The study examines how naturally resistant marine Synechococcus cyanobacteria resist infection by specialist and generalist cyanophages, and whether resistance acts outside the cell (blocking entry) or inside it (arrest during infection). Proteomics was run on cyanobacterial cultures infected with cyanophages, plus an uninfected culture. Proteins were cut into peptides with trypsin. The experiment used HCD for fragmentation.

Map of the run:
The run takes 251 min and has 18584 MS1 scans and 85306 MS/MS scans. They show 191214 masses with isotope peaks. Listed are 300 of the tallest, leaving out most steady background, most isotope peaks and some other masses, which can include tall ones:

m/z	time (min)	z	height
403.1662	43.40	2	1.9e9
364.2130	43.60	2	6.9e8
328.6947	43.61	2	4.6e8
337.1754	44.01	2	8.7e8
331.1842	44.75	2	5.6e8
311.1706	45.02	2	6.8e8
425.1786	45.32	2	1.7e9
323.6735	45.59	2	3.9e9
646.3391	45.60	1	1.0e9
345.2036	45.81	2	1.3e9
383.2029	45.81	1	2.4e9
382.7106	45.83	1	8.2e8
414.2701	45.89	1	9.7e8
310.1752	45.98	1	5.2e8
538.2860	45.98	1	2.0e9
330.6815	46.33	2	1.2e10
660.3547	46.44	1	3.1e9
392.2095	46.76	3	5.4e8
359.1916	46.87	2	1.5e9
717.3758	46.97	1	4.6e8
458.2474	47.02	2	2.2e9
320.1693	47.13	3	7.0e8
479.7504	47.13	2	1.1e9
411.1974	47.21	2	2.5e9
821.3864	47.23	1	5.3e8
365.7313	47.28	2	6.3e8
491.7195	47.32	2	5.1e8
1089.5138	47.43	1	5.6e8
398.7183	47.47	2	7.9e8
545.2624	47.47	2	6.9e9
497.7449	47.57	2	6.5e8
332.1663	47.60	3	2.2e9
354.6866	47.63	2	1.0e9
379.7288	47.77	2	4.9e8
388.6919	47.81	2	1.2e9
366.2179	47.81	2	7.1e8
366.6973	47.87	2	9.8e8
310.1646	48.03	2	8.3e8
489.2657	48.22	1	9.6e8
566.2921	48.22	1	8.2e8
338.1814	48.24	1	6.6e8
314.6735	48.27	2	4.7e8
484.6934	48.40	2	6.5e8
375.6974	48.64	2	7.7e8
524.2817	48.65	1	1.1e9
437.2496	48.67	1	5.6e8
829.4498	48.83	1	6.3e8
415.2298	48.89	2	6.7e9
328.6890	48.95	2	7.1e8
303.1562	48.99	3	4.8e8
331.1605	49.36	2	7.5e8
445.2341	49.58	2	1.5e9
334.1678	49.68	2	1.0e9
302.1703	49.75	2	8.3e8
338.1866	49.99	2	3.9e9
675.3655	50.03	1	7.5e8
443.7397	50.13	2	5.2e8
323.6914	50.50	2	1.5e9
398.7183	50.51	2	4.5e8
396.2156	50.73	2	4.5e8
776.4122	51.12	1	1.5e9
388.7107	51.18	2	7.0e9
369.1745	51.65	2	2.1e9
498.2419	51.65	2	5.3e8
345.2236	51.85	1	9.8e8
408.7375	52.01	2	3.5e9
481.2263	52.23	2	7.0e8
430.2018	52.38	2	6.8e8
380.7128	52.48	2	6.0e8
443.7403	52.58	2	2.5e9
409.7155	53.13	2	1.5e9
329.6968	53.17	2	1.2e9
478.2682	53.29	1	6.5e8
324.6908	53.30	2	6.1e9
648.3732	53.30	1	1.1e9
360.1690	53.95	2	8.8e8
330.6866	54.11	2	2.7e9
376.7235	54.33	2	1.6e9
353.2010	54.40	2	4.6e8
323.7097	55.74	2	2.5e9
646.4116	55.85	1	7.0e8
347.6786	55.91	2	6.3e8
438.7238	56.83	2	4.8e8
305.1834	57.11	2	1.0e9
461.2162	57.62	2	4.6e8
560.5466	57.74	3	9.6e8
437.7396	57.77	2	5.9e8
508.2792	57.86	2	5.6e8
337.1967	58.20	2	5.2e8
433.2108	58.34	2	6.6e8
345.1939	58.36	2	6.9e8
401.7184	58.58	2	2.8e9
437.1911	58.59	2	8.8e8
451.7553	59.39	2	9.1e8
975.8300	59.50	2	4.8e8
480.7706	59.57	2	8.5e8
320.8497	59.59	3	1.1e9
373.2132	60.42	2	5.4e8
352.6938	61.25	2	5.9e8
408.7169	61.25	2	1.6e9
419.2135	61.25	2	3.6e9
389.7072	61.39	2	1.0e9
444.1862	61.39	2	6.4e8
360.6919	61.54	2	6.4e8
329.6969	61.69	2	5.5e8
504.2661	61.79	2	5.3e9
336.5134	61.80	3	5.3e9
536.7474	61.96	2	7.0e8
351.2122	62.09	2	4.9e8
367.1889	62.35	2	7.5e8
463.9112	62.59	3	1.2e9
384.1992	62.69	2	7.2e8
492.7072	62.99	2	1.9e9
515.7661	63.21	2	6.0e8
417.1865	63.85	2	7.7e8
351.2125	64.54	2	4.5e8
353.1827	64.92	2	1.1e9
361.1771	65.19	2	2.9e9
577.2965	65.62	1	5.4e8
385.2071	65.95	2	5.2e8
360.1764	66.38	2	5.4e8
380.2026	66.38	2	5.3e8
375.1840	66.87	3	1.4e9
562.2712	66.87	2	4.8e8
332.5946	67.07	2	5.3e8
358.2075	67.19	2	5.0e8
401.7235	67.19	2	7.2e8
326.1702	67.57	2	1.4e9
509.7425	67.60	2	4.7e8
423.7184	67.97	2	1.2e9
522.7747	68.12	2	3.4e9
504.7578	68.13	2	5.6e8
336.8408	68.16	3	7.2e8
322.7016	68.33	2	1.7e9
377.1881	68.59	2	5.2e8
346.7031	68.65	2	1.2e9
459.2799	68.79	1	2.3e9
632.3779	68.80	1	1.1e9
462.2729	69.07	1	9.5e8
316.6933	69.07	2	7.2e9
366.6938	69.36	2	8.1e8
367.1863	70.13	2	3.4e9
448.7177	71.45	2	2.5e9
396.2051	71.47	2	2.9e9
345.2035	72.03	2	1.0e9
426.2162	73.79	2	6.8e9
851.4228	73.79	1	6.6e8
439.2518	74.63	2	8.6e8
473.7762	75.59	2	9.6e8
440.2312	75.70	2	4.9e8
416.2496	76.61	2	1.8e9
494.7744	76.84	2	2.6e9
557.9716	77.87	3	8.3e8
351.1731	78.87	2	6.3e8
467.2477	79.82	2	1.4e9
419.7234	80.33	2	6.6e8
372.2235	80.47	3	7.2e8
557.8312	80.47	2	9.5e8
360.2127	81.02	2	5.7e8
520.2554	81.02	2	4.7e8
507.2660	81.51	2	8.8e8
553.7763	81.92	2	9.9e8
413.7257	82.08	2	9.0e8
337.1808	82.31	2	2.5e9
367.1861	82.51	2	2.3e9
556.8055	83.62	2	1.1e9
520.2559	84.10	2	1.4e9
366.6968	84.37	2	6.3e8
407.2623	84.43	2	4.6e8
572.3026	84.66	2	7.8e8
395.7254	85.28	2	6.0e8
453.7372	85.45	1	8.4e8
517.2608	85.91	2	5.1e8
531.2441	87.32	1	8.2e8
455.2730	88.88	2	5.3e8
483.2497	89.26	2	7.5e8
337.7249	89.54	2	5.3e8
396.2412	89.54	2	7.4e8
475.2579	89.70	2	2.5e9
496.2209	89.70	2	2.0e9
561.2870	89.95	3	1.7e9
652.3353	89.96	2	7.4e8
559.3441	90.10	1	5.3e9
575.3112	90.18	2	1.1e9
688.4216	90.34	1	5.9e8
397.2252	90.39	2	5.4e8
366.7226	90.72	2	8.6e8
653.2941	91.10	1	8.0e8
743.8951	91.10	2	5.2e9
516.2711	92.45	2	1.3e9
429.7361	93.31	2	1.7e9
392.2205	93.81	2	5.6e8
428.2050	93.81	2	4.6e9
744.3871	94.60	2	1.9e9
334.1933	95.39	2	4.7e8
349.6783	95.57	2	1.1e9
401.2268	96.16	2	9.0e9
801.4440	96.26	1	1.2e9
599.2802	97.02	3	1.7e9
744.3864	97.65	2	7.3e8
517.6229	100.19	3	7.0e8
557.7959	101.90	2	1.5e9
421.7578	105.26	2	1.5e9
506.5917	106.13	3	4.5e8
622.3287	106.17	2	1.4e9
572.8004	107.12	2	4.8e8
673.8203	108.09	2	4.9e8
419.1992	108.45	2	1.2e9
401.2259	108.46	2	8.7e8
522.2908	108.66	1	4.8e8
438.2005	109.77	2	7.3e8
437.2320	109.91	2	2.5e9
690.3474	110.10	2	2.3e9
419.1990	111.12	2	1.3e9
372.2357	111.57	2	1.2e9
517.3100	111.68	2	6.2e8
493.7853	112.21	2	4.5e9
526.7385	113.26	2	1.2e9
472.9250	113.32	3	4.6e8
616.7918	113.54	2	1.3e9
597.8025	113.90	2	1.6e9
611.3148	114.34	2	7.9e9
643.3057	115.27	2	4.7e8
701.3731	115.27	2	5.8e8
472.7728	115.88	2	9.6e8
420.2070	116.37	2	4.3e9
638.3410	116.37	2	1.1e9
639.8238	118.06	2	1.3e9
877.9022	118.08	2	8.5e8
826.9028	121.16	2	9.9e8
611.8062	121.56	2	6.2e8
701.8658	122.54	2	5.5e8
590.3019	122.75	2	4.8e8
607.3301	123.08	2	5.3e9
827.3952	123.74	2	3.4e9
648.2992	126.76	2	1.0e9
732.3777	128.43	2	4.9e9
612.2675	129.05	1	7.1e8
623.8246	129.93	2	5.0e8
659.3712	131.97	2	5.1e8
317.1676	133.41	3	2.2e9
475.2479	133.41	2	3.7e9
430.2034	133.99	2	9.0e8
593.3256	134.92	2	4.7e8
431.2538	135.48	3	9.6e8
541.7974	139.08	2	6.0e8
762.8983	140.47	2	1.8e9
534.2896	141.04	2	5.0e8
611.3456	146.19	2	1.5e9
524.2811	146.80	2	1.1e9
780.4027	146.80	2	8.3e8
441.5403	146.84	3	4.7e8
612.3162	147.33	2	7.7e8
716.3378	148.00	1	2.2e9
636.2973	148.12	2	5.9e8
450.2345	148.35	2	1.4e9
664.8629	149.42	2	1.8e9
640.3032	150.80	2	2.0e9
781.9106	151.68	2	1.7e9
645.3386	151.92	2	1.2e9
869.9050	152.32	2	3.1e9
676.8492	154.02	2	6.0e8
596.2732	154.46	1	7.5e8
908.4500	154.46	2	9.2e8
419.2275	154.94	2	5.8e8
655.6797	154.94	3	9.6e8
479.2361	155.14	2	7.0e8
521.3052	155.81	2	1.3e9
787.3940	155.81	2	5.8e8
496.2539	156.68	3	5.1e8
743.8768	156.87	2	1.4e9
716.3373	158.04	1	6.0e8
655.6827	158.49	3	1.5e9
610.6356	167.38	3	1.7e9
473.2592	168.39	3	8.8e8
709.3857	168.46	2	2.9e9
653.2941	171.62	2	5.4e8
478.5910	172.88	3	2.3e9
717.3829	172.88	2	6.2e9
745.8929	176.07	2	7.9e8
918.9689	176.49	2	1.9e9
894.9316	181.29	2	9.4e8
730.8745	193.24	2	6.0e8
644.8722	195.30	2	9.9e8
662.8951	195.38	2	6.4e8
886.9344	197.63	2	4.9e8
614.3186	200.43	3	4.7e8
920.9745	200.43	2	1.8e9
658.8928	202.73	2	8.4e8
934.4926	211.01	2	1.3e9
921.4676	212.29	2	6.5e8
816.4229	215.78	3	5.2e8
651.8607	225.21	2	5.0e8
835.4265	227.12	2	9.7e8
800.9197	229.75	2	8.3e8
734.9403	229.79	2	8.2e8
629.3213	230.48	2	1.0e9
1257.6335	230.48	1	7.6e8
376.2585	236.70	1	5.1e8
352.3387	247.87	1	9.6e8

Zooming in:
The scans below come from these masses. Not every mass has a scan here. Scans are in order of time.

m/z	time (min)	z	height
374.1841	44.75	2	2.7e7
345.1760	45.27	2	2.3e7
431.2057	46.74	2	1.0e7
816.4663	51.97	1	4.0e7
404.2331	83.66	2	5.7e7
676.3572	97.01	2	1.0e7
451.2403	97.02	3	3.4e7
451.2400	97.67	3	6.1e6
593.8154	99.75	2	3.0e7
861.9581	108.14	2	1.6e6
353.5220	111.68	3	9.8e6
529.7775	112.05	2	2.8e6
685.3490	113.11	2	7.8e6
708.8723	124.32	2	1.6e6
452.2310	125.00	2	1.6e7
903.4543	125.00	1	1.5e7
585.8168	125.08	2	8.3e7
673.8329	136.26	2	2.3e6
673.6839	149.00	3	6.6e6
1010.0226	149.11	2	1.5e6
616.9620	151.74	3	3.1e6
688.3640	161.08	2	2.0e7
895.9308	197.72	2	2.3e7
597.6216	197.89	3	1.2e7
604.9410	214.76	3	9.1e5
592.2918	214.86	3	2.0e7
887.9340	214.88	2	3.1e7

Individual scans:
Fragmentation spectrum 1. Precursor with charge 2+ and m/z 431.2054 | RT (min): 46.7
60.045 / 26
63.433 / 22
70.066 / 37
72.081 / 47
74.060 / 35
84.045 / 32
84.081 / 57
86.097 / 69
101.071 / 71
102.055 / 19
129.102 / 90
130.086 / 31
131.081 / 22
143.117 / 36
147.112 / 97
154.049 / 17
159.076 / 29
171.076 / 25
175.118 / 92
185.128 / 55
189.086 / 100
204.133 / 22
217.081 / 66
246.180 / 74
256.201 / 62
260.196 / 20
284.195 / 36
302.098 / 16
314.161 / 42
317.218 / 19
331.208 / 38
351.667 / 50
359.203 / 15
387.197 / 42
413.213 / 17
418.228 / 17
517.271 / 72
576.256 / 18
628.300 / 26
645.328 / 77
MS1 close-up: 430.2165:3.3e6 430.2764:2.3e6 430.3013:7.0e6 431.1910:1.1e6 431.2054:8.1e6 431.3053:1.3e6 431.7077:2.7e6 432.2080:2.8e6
Labelled peaks:
- y1 +R, 175.118
- y3 +GV, 331.208
- y5 +GE, 517.271
- y6 +Q, 645.328
- b2 +SE, 217.081
- y6-NH3, 628.300
- y6-H2O++, 314.161
- a1, 60.045
- a2, 189.086
- imm. V, 72.081
- imm. E-H2O, 84.045
- imm. Q, 101.071
- imm. E, 102.055
Leading candidate: SEQGEGVR (95%)

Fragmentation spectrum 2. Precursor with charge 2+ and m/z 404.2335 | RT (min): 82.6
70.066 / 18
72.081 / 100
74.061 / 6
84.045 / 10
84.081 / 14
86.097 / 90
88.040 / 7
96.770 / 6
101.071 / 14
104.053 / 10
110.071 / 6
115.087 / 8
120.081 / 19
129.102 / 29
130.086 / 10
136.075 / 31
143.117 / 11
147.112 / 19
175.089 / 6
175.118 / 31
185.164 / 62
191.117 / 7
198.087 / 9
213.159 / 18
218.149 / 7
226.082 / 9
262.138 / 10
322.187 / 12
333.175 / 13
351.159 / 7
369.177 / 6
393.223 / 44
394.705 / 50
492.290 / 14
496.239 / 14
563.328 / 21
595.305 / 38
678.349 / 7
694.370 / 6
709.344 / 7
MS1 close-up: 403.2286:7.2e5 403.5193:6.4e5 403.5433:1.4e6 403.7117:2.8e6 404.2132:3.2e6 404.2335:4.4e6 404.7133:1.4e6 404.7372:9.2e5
Labelled peaks:
- y1 +K, 147.112
- y2 +D, 262.138
- y3 +A, 333.175
- y4 +Y, 496.239
- y5 +V, 595.305
- y6 +V, 694.370
- b2 +LV, 213.159
- y1-H2O, 129.102
- y1-NH3, 130.086
- a2, 185.164
- imm. V, 72.081
- imm. K-NH3, 84.081
- imm. L/I, 86.097
- imm. D, 88.040
- imm. Y, 136.075
Leading candidate: LVVYADK (99%)
Apparently also in the isolation window: QDAVAFR (2+, m/z 403.71): y1 175.118, y2 322.187, y3 393.223, y4 492.290, y5 563.328, y6 678.349

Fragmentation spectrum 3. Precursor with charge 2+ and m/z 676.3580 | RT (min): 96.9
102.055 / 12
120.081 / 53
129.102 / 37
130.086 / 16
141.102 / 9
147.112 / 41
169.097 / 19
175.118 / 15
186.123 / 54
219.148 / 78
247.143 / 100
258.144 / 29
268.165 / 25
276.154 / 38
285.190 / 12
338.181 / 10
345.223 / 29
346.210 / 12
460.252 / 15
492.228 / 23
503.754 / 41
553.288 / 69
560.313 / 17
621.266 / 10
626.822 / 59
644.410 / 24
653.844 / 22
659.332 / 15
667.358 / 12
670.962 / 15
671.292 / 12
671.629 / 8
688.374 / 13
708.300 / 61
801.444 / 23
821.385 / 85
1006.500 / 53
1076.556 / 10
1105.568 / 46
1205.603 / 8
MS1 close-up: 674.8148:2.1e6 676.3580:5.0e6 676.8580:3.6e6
Labelled peaks:
- y1 +K, 147.112
- y2 +E, 276.154
- y4 +SE, 492.228
- y5 +E, 621.266
- y6 +S, 708.300
- y7 +I, 821.385
- y8 +K(cam), 1006.500
- y8++, 503.754
- y9 +V, 1105.568
- y9++, 553.288
- y10++ +F, 626.822
- b2 +VF, 247.143
- b3 +V, 346.210
- b5 +K(cam)I, 644.410
- b9, 1076.556
- b10 +E, 1205.603
- y1-H2O, 129.102
- y1-NH3, 130.086
- y2-H2O, 258.144
- a2, 219.148
- VK(cam) internal, 285.190
- imm. E, 102.055
- imm. F, 120.081
Leading candidate: VFVK(cam)ISESEEK (90%)

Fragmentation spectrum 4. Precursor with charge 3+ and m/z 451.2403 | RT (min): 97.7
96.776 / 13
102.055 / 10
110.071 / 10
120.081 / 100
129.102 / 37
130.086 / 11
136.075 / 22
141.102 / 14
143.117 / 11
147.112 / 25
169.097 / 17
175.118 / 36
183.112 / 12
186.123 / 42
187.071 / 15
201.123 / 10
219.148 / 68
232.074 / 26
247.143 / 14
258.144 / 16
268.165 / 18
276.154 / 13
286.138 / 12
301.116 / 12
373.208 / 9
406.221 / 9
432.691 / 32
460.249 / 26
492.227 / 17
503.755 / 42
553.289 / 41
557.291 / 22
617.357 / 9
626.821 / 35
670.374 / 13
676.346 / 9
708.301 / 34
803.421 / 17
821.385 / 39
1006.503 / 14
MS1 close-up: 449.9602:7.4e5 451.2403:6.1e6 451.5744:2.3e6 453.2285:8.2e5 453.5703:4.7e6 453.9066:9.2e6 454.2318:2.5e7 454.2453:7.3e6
Same neutral mass as scan 3, in a different charge state. Shared peaks include that scan's y2, y4, y6, y7, y8, y8++, y9++ and y10++.
Labelled peaks:
- y1 +K, 147.112
- y2 +E, 276.154
- y4 +SE, 492.227
- y6 +SE, 708.301
- y7 +I, 821.385
- y8 +K(cam), 1006.503
- y8++, 503.755
- y9++ +V, 553.289
- y10++ +F, 626.821
- b2 +VF, 247.143
- y1-H2O, 129.102
- y1-NH3, 130.086
- y2-H2O, 258.144
- a2, 219.148
- IS-H2O internal, 183.112
- IS internal, 201.123
- imm. E, 102.055
- imm. F, 120.081
Leading candidate: VFVK(cam)ISESEEK (90%)

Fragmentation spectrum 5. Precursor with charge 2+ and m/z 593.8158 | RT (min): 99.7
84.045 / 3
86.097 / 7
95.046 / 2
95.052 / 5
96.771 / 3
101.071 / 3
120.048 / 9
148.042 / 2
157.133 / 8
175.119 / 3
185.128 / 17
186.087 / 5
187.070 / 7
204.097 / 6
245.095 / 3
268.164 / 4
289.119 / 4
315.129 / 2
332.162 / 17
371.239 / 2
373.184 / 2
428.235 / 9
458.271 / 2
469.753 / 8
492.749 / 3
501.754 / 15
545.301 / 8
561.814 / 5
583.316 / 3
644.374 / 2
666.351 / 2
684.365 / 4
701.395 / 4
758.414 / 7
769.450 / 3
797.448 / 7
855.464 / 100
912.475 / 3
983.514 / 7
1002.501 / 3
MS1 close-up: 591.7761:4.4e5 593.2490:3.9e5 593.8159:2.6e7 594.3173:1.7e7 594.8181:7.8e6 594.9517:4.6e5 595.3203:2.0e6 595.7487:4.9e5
Labelled peaks:
- y1 +R, 175.119
- y3 +PV, 371.239
- y4 +S, 458.271
- y5 +S, 545.301
- y6 +V, 644.374
- y7 +G, 701.395
- y8 +G, 758.414
- y9 +P, 855.464
- y9++, 428.235
- y10 +M(ox), 1002.501
- y10++, 501.754
- b2 +AL, 185.128
- b3 +M(ox), 332.162
- y7-NH3, 684.365
- y10-CH4SO++, 469.753
- y10-H2O++, 492.749
- b3-CH4SO, 268.164
- a2, 157.133
- prec-CH4SO++, 561.814
- M(ox)P internal, 245.095
- imm. L/I, 86.097
Leading candidate: ALM(ox)PGGVSSPVR (99%)

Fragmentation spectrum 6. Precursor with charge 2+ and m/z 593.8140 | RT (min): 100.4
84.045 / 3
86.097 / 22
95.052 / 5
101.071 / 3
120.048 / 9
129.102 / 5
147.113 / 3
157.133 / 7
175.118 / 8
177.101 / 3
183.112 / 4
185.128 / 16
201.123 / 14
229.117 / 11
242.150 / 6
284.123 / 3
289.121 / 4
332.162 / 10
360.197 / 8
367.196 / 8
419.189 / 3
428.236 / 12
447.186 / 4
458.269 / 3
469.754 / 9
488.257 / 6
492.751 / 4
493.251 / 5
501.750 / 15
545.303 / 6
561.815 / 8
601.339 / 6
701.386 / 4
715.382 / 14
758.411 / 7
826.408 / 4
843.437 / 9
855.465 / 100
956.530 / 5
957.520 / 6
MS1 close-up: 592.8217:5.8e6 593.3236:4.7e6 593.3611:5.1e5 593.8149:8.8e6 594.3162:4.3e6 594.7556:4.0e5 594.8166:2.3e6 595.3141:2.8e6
Same precursor as scan 5. The peaks in common include that scan's y1, y4, y5, y7, y8, y9, y9++ and y10++.
Labelled peaks:
- y1 +R, 175.118
- y4 +SPV, 458.269
- y5 +S, 545.303
- y7 +GV, 701.386
- y8 +G, 758.411
- y9 +P, 855.465
- y9++, 428.236
- y10++ +M(ox), 501.750
- b2 +AL, 185.128
- b3 +M(ox), 332.162
- y10-CH4SO++, 469.754
- y10-H2O++, 492.751
- a2, 157.133
- prec-CH4SO++, 561.815
- imm. L/I, 86.097
- y10-H2O++ 13C, 493.251
Leading candidate: ALM(ox)PGGVSSPVR (99%)

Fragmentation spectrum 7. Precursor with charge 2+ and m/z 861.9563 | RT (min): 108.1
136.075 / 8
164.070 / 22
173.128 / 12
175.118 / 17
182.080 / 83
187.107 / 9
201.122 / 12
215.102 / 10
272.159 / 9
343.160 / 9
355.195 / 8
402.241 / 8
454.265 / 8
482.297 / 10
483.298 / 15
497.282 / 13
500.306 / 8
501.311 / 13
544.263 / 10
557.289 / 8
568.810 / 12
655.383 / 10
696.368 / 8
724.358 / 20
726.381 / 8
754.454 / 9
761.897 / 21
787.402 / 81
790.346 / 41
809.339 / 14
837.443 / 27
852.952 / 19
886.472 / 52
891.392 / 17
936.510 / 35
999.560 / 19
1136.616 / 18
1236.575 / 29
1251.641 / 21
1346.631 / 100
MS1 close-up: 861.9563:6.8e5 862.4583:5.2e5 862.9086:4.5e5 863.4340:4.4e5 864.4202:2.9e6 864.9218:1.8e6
Labelled peaks:
- y1 +R, 175.118
- y7, 787.402
- y8 +V, 886.472
- y9 +I, 999.560
- y10 +H, 1136.616
- y10++, 568.810
- y11 +D, 1251.641
- y13++ +TV, 726.381
- y14++ +A, 761.897
- b2 +TV, 201.122
- b3 +A, 272.159
- b7, 724.358
- b8 +I, 837.443
- b9 +V, 936.510
- b4-H2O, 355.195
- b5-H2O, 454.265
- a2, 173.128
- a7, 696.368
- prec-H2O++, 852.952
- VD-CO internal, 187.107
- VD internal, 215.102
Leading candidate: TVATVDHIVPTTNQAR (99%)

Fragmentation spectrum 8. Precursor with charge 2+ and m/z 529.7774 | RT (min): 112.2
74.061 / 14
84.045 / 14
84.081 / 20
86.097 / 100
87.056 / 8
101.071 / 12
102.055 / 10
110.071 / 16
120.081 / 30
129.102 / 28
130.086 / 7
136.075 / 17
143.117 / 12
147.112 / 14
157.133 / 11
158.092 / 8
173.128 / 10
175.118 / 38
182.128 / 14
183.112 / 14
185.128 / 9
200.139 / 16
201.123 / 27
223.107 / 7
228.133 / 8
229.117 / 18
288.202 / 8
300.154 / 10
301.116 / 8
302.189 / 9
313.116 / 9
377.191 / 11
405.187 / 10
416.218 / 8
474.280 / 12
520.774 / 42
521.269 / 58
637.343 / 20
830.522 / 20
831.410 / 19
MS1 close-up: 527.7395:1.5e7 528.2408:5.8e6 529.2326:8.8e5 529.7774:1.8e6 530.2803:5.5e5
Labelled peaks:
- y1 +R, 175.118
- y2 +L, 288.202
- y3 +W, 474.280
- y4 +Y, 637.343
- y6++ +GH, 416.218
- b2 +QV, 228.133
- y1-NH3, 158.092
- b4-NH3, 405.187
- a1, 101.071
- a2, 200.139
- prec-H2O++, 520.774
- prec-NH3++, 521.269
- imm. Q-NH3, 84.045
- imm. L/I, 86.097
- imm. H, 110.071
- imm. Y, 136.075
Leading candidate: QVGHYWLR (98%)

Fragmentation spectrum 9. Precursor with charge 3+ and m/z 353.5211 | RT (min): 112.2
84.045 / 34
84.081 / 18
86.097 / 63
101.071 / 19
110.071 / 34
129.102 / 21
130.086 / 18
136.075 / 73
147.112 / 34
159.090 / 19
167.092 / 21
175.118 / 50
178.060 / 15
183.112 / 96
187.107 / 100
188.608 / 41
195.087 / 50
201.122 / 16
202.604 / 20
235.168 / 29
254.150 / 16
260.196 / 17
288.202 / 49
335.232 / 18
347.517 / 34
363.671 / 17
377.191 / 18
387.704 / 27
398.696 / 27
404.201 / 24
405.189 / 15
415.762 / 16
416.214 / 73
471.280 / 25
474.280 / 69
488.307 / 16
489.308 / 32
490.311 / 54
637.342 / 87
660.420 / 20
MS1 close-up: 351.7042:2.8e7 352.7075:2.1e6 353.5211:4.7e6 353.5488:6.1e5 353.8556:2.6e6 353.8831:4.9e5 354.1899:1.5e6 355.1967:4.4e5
Same neutral mass as scan 8, in a different charge state and at about the same time. The peaks in common include scan 8's y1, y2, y3, y4 and y6++.
Labelled peaks:
- y1 +R, 175.118
- y2 +L, 288.202
- y3 +W, 474.280
- y4 +Y, 637.342
- y5++ +H, 387.704
- y6++ +G, 416.214
- b4-H2O, 404.201
- b4-NH3, 405.189
- b4-H2O++, 202.604
- a1, 101.071
- prec-H2O+++, 347.517
- GH-CO internal, 167.092
- GH internal, 195.087
- imm. Q-NH3, 84.045
- imm. L/I, 86.097
- imm. H, 110.071
- imm. Y, 136.075
- imm. W, 159.090
Leading candidate: QVGHYWLR (99%)

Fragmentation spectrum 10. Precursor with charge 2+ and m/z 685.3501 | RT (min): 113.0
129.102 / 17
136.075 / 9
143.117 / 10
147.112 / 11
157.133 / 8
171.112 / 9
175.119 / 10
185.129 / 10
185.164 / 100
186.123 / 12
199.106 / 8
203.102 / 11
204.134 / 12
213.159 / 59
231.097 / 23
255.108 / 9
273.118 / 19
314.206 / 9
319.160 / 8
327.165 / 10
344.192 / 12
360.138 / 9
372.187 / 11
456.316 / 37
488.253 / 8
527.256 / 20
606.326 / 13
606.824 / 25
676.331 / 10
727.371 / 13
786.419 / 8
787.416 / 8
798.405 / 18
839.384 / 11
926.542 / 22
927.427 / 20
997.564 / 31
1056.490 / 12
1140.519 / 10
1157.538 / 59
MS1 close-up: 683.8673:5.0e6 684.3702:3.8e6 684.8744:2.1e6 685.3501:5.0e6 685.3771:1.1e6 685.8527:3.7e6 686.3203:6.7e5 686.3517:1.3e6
Labelled peaks:
- y3 +SNV, 319.160
- y5 +HA, 527.256
- y7 +SL, 727.371
- y8 +A, 798.405
- y10 +EE, 1056.490
- y11 +T, 1157.538
- b2 +IV, 213.159
- b3 +T, 314.206
- y4-H2O, 372.187
- y11-NH3, 1140.519
- a2, 185.164
- TE-CO internal, 203.102
- TE internal, 231.097
- ASN-H2O internal, 255.108
- ASN internal, 273.118
- TEE internal, 360.138
Leading candidate: IVTEEASLHASNV (99%)

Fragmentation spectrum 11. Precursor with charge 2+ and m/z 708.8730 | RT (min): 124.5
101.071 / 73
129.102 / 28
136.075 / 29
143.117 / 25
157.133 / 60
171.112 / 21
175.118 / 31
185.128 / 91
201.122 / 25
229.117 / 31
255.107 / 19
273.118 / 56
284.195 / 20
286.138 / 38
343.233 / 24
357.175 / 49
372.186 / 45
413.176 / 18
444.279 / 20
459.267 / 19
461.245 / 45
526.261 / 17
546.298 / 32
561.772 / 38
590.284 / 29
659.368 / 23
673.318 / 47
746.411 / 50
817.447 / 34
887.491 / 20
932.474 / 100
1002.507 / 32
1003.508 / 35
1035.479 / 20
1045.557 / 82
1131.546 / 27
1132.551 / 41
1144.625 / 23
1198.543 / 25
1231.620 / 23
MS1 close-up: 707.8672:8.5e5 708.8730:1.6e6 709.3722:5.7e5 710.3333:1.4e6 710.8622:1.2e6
Labelled peaks:
- y1 +R, 175.118
- y4 +GQV, 459.267
- y5 +S, 546.298
- y7 +SL, 746.411
- y8 +A, 817.447
- y9 +D, 932.474
- y10 +I, 1045.557
- y11 +V, 1144.625
- b3 +GSQ, 273.118
- b4 +V, 372.186
- b3-H2O, 255.107
- imm. Q, 101.071
Leading candidate: GSQVIDASLSGQVR (99%)

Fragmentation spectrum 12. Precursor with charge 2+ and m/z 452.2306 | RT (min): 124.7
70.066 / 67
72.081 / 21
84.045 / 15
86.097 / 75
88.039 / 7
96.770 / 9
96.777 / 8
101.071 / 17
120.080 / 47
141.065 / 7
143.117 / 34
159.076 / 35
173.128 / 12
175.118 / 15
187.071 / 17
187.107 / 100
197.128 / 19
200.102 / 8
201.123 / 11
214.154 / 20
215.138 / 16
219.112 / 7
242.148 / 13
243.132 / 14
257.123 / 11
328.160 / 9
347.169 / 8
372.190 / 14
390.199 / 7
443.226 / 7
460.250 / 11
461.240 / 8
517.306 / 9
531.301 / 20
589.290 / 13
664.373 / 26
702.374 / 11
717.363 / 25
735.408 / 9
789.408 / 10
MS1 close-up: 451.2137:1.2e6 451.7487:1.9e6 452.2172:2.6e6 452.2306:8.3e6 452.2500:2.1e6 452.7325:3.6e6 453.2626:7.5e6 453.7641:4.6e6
Labelled peaks:
- y2 +PA, 187.107
- y4 +QQ, 443.226
- b2 +EL, 243.132
- b3 +F, 390.199
- b4 +A, 461.240
- b5 +Q, 589.290
- b6 +Q, 717.363
- b3-H2O, 372.190
- a2, 215.138
- AQ internal, 200.102
- FA internal, 219.112
- QQ internal, 257.123
- AQQ internal, 328.160
- FAQ internal, 347.169
- LFAQ internal, 460.250
- imm. P, 70.066
- imm. E-H2O, 84.045
- imm. L/I, 86.097
- imm. Q, 101.071
- imm. F, 120.080
Leading candidate: ELFAQQPA (95%)

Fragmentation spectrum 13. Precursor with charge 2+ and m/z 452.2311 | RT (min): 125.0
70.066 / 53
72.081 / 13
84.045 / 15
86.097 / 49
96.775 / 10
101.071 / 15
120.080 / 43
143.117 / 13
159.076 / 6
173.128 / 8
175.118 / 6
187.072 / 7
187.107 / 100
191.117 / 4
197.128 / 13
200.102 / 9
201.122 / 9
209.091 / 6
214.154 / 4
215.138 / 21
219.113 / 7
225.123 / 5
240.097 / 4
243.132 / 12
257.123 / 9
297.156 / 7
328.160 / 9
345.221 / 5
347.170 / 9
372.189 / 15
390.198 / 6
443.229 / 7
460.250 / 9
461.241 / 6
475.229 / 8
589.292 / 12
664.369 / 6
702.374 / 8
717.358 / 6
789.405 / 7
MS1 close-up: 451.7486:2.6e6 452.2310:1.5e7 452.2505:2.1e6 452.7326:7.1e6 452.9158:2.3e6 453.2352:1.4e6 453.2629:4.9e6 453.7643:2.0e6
The same precursor as scan 12 and at about the same time. Shared peaks include scan 12's b2, b3, b4, b5, b6, y2 and y4.
Labelled peaks:
- y2 +PA, 187.107
- y4 +QQ, 443.229
- b2 +EL, 243.132
- b3 +F, 390.198
- b4 +A, 461.241
- b5 +Q, 589.292
- b6 +Q, 717.358
- y3-H2O, 297.156
- b2-H2O, 225.123
- b3-H2O, 372.189
- a2, 215.138
- FA-CO internal, 191.117
- AQ internal, 200.102
- FA internal, 219.113
- QQ internal, 257.123
- AQQ internal, 328.160
- FAQ internal, 347.170
- LFAQ internal, 460.250
- FAQQ internal, 475.229
- imm. P, 70.066
- imm. E-H2O, 84.045
- imm. L/I, 86.097
- imm. Q, 101.071
- imm. F, 120.080
Leading candidate: ELFAQQPA (95%)

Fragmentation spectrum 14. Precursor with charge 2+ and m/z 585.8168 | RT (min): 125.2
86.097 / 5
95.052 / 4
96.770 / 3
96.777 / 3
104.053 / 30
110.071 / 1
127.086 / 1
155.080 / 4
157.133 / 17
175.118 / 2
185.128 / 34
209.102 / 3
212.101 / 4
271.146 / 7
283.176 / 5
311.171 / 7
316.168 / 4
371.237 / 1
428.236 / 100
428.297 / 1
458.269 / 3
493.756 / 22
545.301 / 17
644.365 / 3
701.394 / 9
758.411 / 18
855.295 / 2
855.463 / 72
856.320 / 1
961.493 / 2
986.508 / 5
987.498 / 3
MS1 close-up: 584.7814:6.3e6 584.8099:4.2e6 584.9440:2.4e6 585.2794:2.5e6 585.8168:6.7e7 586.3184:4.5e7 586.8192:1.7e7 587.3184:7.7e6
Relative to scan 6, the neutral mass is about 15.99 Da lighter. Shared peaks include scan 6's b2, y1, y4, y5, y7, y8, y9 and y9++. Moved by the same mass, divided by the ion's charge: that scan's b3 to 316.168, y10++ to 493.756.
Labelled peaks:
- y1 +R, 175.118
- y3 +PV, 371.237
- y4 +S, 458.269
- y5 +S, 545.301
- y6 +V, 644.365
- y7 +G, 701.394
- y8 +G, 758.411
- y9 +P, 855.463
- y9++, 428.236
- y10 +M, 986.508
- y10++, 493.756
- b2 +AL, 185.128
- b3 +M, 316.168
- a2, 157.133
- PG-CO internal, 127.086
- PG internal, 155.080
- PGG internal, 212.101
- PGGV internal, 311.171
- imm. L/I, 86.097
- imm. M, 104.053
Leading candidate: ALMPGGVSSPVR (99%)

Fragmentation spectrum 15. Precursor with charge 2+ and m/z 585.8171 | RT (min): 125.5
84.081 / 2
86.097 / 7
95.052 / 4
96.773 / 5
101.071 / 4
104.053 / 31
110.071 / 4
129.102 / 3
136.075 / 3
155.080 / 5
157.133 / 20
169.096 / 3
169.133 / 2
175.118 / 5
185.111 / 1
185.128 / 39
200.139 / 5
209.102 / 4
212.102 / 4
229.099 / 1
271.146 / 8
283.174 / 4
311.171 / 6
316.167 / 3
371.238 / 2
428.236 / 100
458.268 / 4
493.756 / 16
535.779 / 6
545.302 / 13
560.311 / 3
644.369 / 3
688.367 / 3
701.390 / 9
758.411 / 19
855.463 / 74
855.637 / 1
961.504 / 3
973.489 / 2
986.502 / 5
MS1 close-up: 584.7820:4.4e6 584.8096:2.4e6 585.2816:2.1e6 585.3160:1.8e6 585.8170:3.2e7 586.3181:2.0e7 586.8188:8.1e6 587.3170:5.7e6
The same precursor as scan 14 and at about the same time. The peaks in common include that scan's y5, y6, y7, y8, y9, y9++, y10 and y10++.
Labelled peaks:
- y1 +R, 175.118
- y3 +PV, 371.238
- y4 +S, 458.268
- y5 +S, 545.302
- y6 +V, 644.369
- y7 +G, 701.390
- y8 +G, 758.411
- y9 +P, 855.463
- y9++, 428.236
- y10 +M, 986.502
- y10++, 493.756
- b2 +AL, 185.128
- b3 +M, 316.167
- a2, 157.133
- PG internal, 155.080
- PGG internal, 212.102
- MP internal, 229.099
- PGGV internal, 311.171
- imm. L/I, 86.097
- imm. M, 104.053
Leading candidate: ALMPGGVSSPVR (99%)

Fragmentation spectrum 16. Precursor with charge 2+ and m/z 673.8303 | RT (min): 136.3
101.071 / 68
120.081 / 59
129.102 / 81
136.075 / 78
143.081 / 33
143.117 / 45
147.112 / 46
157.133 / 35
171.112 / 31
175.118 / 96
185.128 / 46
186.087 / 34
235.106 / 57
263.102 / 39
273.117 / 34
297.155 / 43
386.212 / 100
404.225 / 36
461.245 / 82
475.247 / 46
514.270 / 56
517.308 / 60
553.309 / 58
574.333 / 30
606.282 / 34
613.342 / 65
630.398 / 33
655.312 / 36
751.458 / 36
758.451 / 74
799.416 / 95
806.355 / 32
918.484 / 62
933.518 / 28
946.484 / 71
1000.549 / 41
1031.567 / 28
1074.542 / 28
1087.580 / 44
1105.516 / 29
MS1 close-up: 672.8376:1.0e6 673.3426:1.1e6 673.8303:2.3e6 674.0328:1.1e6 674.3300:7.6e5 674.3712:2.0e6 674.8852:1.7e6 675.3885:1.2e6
Labelled peaks:
- y1 +R, 175.118
- y3 +PN, 386.212
- y4 +Q, 514.270
- y5 +V, 613.342
- y6 +W, 799.416
- y7 +F, 946.484
- y8 +Q, 1074.542
- b3 +SGQ, 273.117
- imm. Q, 101.071
- imm. F, 120.081
Leading candidate: SGQQFWVQPNR (99%)

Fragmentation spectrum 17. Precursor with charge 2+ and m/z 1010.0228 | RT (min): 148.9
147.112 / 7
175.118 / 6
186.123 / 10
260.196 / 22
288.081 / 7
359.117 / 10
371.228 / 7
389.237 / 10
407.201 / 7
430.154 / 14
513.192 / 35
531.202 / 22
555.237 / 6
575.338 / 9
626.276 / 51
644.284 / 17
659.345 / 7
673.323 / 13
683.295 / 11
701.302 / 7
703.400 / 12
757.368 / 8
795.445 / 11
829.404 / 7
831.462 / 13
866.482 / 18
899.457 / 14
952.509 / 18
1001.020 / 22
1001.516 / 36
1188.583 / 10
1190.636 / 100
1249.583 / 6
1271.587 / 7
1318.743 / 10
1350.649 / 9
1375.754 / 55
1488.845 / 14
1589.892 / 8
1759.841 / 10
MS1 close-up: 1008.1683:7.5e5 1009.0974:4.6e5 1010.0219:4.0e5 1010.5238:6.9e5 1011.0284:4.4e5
Labelled peaks:
- y1 +K, 147.112
- y2 +L, 260.196
- y3 +E, 389.237
- y5 +SV, 575.338
- y7 +GA, 703.400
- y8 +Q, 831.462
- y11 +PYV, 1190.636
- y12 +K, 1318.743
- y13 +G, 1375.754
- y14 +I, 1488.845
- y15 +T, 1589.892
- y15++, 795.445
- y17++ +AA, 866.482
- y19++ +GD, 952.509
- b3 +N(deam)GD, 288.081
- b4 +A, 359.117
- b5 +A, 430.154
- b6 +T, 531.202
- b7 +I, 644.284
- b8 +G, 701.302
- b9 +K, 829.404
- b12 +PYV, 1188.583
- b18, 1759.841
- y3-H2O, 371.228
- b6-H2O, 513.192
- b7-H2O, 626.276
- b8-H2O, 683.295
- b16-H2O++, 757.368
- prec-H2O++, 1001.020
- prec-NH3++, 1001.516
- GK internal, 186.123
Leading candidate: N(deam)GDAATIGKPYVQGASVELK (99%)

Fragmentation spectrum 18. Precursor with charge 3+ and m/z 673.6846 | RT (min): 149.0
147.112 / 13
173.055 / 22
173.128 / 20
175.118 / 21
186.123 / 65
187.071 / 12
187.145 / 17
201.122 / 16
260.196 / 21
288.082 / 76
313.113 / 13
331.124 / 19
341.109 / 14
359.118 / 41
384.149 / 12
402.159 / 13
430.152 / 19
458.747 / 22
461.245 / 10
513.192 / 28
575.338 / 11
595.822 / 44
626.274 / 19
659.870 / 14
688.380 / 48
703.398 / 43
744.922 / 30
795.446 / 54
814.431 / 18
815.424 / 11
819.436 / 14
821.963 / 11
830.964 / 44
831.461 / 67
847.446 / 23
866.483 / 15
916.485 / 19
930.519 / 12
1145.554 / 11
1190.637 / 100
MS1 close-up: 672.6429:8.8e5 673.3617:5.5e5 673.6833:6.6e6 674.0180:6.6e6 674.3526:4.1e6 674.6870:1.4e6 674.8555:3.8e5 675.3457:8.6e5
The same neutral mass as scan 17, at another charge and at about the same time. Shared peaks include scan 17's y1, y2, y5, y7, y8, y11, y15++ and y17++.
Labelled peaks:
- y1 +K, 147.112
- y2 +L, 260.196
- y5 +SVE, 575.338
- y7 +GA, 703.398
- y8 +Q, 831.461
- y9 +V, 930.519
- y11 +PY, 1190.637
- y11++, 595.822
- y12++ +K, 659.870
- y13++ +G, 688.380
- y14++ +I, 744.922
- y15++ +T, 795.446
- y16++ +A, 830.964
- y17++ +A, 866.483
- b2 +N(deam)G, 173.055
- b3 +D, 288.082
- b4 +A, 359.118
- b5 +A, 430.152
- y8-NH3, 814.431
- y16-H2O++, 821.963
- b4-H2O, 341.109
- b6-H2O, 513.192
- b7-H2O, 626.274
- a4, 331.124
- a5, 402.159
- GK internal, 186.123
- DA internal, 187.071
Leading candidate: N(deam)GDAATIGKPYVQGASVELK (98%)

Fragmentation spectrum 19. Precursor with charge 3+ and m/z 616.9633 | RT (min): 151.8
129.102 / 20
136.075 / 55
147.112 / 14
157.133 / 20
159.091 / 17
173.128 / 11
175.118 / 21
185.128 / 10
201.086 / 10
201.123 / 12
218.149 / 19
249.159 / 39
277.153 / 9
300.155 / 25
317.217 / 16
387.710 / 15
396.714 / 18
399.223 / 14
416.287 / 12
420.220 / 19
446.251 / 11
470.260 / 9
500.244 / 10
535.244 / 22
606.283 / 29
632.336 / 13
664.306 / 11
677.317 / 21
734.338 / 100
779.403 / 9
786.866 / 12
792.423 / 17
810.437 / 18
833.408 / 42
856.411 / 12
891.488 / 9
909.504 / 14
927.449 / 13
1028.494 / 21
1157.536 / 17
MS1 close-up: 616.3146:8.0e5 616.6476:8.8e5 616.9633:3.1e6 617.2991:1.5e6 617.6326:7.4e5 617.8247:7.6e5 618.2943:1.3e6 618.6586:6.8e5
Labelled peaks:
- y1 +K, 147.112
- y4 +SEH, 500.244
- y7 +DQL, 856.411
- y8 +A, 927.449
- y9 +T, 1028.494
- y10 +E, 1157.536
- y14++, 786.866
- b2 +IY, 277.153
- y1-H2O, 129.102
- a2, 249.159
- imm. Y, 136.075
- imm. W, 159.091
Leading candidate: IYGTAWETADQLSEHK (90%)

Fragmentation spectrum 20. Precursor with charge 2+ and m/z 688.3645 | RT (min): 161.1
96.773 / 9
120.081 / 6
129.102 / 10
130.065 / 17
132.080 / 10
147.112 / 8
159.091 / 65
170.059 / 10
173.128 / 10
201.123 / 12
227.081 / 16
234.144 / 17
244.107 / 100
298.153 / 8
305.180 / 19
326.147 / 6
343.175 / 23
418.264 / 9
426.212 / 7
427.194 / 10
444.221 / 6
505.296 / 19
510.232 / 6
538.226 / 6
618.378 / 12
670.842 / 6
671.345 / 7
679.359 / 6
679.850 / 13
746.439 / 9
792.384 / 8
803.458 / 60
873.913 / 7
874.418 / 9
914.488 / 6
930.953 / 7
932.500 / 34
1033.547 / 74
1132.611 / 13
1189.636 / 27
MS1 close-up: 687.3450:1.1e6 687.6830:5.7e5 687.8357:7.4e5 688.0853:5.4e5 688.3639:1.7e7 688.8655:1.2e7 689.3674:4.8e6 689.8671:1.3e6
Labelled peaks: none made
Leading candidate: not identified

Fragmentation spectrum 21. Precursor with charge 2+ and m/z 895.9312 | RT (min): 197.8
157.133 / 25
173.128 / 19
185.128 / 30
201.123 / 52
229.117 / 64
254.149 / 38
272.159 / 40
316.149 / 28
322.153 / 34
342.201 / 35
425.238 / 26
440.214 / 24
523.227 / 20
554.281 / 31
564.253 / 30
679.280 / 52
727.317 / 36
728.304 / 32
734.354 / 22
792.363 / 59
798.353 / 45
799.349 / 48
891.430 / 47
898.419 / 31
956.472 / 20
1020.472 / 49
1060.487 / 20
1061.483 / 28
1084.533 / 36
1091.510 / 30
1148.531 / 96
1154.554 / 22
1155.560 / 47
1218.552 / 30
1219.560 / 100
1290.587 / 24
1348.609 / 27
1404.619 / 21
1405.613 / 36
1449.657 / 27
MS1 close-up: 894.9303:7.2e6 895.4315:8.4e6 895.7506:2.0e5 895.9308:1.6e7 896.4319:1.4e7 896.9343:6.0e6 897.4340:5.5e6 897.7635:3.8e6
Labelled peaks:
- y2 +M(ox)R, 322.153
- y4 +NQ, 564.253
- y5 +D, 679.280
- y6 +L, 792.363
- y7 +V, 891.430
- y8 +E, 1020.472
- y9 +A, 1091.510
- y10 +G, 1148.531
- y11 +A, 1219.560
- y12 +E, 1348.609
- y13 +T, 1449.657
- b2 +DI, 229.117
- b3 +L, 342.201
- y8-CH4SO, 956.472
- y10-CH4SO, 1084.533
- b4-H2O, 425.238
- b5-H2O, 554.281
- a2, 201.123
Leading candidate: DILTEAGAEVLDNQM(ox)R (99%)
Apparently also in the isolation window: ALSIDAGTYVAGFSNM(ox)R (2+, m/z 894.93): b2 185.128, b3 272.159, y4 523.227, y6 727.317, y7 798.353, y9 1060.487, y11 1218.552, y13 1404.619

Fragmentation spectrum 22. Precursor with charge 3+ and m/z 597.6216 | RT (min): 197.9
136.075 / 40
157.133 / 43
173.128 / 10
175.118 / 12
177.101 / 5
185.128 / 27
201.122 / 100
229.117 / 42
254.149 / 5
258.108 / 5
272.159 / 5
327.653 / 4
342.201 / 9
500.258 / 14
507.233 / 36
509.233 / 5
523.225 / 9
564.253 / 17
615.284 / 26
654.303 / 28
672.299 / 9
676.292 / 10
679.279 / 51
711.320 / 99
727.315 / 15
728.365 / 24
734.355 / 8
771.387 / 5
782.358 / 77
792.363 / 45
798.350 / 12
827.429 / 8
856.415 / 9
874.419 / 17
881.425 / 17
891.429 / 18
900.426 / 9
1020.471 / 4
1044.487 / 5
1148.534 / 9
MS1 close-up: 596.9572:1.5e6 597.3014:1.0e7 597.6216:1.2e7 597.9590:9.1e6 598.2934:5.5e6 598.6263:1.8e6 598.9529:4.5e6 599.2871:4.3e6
The same neutral mass as scan 21, at another charge and at about the same time. Shared peaks include that scan's b2, b3, y4, y5, y6, y7, y8 and y10.
Labelled peaks:
- y1 +R, 175.118
- y4 +NQM(ox), 564.253
- y5 +D, 679.279
- y6 +L, 792.363
- y7 +V, 891.429
- y8 +E, 1020.471
- y10 +GA, 1148.534
- b2 +DI, 229.117
- b3 +L, 342.201
- b8, 771.387
- b9 +E, 900.426
- y4-CH4SO, 500.258
- y5-CH4SO, 615.284
- y6-CH4SO, 728.365
- y7-CH4SO, 827.429
- a2, 201.122
- EAG internal, 258.108
Leading candidate: DILTEAGAEVLDNQM(ox)R (99%)

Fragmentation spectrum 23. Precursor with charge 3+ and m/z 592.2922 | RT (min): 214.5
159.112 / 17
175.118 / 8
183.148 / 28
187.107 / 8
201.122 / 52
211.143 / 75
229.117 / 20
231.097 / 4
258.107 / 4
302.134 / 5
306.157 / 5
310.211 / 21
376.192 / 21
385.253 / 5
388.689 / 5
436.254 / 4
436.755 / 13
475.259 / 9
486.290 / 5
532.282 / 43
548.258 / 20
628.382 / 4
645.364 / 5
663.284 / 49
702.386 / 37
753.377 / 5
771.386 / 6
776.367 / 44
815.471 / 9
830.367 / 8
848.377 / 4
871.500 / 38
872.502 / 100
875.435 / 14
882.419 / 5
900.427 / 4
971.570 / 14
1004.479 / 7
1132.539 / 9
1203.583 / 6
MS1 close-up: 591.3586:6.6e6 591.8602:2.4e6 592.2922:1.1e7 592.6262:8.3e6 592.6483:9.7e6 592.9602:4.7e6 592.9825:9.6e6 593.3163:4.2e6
Relative to scan 22, the neutral mass is about 15.99 Da lighter. Shared peaks include scan 22's b2, b8, b9 and y1. Shifted by that mass: that scan's y4 to 548.258, y5 to 663.284, y6 to 776.367, y7 to 875.435, y8 to 1004.479.
Labelled peaks:
- y1 +R, 175.118
- y2 +M, 306.157
- y4 +NQ, 548.258
- y5 +D, 663.284
- y6 +L, 776.367
- y6++, 388.689
- y7 +V, 875.435
- y8 +E, 1004.479
- y10 +GA, 1132.539
- y11 +A, 1203.583
- b2 +DI, 229.117
- b8, 771.386
- b9 +E, 900.427
- b8-H2O, 753.377
- b9-H2O, 882.419
- a2, 201.122
- EAG internal, 258.107
- TEA internal, 302.134
Leading candidate: DILTEAGAEVLDNQMR (99%)

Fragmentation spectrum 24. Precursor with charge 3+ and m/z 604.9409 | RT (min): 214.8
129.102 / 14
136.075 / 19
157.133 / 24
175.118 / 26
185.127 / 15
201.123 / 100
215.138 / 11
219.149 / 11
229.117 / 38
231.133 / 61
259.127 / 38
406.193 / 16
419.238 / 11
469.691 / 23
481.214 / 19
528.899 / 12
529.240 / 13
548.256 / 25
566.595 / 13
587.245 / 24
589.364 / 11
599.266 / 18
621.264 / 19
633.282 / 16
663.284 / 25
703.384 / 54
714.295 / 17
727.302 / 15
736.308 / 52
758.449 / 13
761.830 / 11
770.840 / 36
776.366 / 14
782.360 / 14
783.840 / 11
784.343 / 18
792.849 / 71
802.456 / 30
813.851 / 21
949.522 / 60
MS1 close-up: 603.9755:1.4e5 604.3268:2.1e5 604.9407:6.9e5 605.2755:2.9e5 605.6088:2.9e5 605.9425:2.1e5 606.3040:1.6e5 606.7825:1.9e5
Labelled peaks:
- y1 +R, 175.118
- y4 +NQM, 548.256
- y5 +D, 663.284
- y6 +L, 776.366
- y11++, 621.264
- y13++ +TE, 736.308
- y14++ +L, 792.849
- y14+++, 528.899
- y15+++ +I, 566.595
- b2 +DI, 229.117
- y13-H2O++, 727.302
- y14-H2O++, 783.840
- y14-NH3++, 784.343
- a2, 201.123
- prec-NH3+++, 599.266
- LT internal, 215.138
Leading candidate: DILTEAGAEVLDNQMR with a calcium ion in place of two protons (+37.947 Da) (unlocalised) (40%)

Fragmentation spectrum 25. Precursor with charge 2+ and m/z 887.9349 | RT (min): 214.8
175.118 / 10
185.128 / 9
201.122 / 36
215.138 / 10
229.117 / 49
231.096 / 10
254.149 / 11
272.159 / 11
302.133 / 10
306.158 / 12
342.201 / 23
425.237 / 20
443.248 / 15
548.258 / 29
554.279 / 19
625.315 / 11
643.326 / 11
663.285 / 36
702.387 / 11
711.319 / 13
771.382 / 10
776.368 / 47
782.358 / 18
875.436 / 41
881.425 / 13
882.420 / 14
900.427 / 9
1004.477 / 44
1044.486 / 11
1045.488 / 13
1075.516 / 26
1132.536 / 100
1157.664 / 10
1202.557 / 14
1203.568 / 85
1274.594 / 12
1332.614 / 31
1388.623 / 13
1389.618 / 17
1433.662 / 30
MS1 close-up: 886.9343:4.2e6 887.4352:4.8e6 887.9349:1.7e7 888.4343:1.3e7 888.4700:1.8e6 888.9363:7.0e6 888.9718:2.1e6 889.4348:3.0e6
Same neutral mass as scan 23, in a different charge state and at about the same time. The peaks in common include that scan's y2, y4, y5, y6, y7, y8, y10 and y11.
Labelled peaks:
- y1 +R, 175.118
- y2 +M, 306.158
- y4 +NQ, 548.258
- y5 +D, 663.285
- y6 +L, 776.368
- y7 +V, 875.436
- y8 +E, 1004.477
- y9 +A, 1075.516
- y10 +G, 1132.536
- y11 +A, 1203.568
- y12 +E, 1332.614
- y13 +T, 1433.662
- b2 +DI, 229.117
- b3 +L, 342.201
- b4 +T, 443.248
- b6 +EA, 643.326
- b8 +GA, 771.382
- b9 +E, 900.427
- b4-H2O, 425.237
- b5-H2O, 554.279
- b6-H2O, 625.315
- b9-H2O, 882.420
- a2, 201.122
- LT internal, 215.138
- TE internal, 231.096
- TEA internal, 302.133
Leading candidate: DILTEAGAEVLDNQMR (99%)

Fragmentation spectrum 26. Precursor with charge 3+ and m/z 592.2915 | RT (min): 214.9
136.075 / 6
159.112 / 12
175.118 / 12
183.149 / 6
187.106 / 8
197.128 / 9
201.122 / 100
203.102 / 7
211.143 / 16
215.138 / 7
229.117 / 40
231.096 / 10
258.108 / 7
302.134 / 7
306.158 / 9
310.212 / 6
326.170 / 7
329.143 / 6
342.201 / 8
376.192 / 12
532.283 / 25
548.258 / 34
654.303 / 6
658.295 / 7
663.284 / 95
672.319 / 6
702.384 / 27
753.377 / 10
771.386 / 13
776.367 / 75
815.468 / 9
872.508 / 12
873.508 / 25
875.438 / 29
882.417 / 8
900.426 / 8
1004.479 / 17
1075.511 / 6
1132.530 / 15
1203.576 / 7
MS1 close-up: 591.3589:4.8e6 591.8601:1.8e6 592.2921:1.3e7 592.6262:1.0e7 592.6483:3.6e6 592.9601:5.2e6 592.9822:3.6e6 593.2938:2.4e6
The same precursor as scan 23 and at about the same time. Recurring here: scan 23's y2, y4, y5, y6, y7, y8, y10 and y11.
Labelled peaks:
- y1 +R, 175.118
- y2 +M, 306.158
- y4 +NQ, 548.258
- y5 +D, 663.284
- y6 +L, 776.367
- y7 +V, 875.438
- y8 +E, 1004.479
- y9 +A, 1075.511
- y10 +G, 1132.530
- y11 +A, 1203.576
- b2 +DI, 229.117
- b3 +L, 342.201
- b8, 771.386
- b9 +E, 900.426
- y12-NH3++, 658.295
- b8-H2O, 753.377
- b9-H2O, 882.417
- a2, 201.122
- LT-H2O internal, 197.128
- TE-CO internal, 203.102
- LT internal, 215.138
- TE internal, 231.096
- EAG internal, 258.108
- TEA internal, 302.134
- EAGA internal, 329.143
Leading candidate: DILTEAGAEVLDNQMR (99%)

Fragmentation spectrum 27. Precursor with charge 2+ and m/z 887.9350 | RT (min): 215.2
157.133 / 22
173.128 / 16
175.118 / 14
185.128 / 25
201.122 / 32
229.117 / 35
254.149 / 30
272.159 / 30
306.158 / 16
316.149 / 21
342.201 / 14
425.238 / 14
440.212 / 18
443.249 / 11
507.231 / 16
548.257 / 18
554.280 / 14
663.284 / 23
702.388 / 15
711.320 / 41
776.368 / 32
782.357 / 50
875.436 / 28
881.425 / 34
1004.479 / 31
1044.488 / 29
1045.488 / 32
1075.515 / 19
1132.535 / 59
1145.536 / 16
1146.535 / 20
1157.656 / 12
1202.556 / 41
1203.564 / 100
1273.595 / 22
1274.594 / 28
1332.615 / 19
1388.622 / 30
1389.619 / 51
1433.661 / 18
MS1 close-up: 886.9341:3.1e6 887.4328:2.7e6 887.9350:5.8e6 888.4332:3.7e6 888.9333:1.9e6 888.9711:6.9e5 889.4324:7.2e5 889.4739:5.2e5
The same precursor as scan 25 and at about the same time. Shared peaks include scan 25's y6, y7, y8, y9, y10, y11, y12 and y13.
Labelled peaks:
- y1 +R, 175.118
- y2 +M, 306.158
- y4 +NQ, 548.257
- y5 +D, 663.284
- y6 +L, 776.368
- y7 +V, 875.436
- y8 +E, 1004.479
- y9 +A, 1075.515
- y10 +G, 1132.535
- y11 +A, 1203.564
- y12 +E, 1332.615
- y13 +T, 1433.661
- b2 +DI, 229.117
- b3 +L, 342.201
- b4 +T, 443.249
- b4-H2O, 425.238
- b5-H2O, 554.280
- a2, 201.122
Leading candidate: DILTEAGAEVLDNQMR (99%)
Apparently also in the isolation window: ALSIDAGTYVAGFSNMR (2+, m/z 886.93): b2 185.128, b3 272.159, y4 507.231, y6 711.320, y7 782.357, y8 881.425, y9 1044.488, y10 1145.536, y11 1202.556, y12 1273.595, y13 1388.622

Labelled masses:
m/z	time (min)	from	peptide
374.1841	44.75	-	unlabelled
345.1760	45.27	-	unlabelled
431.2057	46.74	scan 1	SEQGEGVR
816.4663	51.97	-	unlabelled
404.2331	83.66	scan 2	LVVYADK
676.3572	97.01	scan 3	VFVK(cam)ISESEEK
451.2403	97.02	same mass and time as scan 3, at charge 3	VFVK(cam)ISESEEK
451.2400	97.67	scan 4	VFVK(cam)ISESEEK
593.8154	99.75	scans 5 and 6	ALM(ox)PGGVSSPVR
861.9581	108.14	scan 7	TVATVDHIVPTTNQAR
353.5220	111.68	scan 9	QVGHYWLR
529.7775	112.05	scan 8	QVGHYWLR
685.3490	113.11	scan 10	IVTEEASLHASNV
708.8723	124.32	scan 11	GSQVIDASLSGQVR
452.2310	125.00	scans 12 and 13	ELFAQQPA
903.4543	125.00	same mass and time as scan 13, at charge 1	ELFAQQPA
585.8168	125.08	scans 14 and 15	ALMPGGVSSPVR
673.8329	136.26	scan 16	SGQQFWVQPNR
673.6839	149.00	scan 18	N(deam)GDAATIGKPYVQGASVELK
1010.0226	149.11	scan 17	N(deam)GDAATIGKPYVQGASVELK
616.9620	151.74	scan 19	IYGTAWETADQLSEHK
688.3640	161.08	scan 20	unlabelled
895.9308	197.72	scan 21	DILTEAGAEVLDNQM(ox)R
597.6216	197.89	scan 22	DILTEAGAEVLDNQM(ox)R
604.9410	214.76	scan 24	DILTEAGAEVLDNQMR and a calcium ion in place of two protons (+37.947 Da), position not fixed by the fragments (only a guess)
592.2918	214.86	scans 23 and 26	DILTEAGAEVLDNQMR
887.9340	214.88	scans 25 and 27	DILTEAGAEVLDNQMR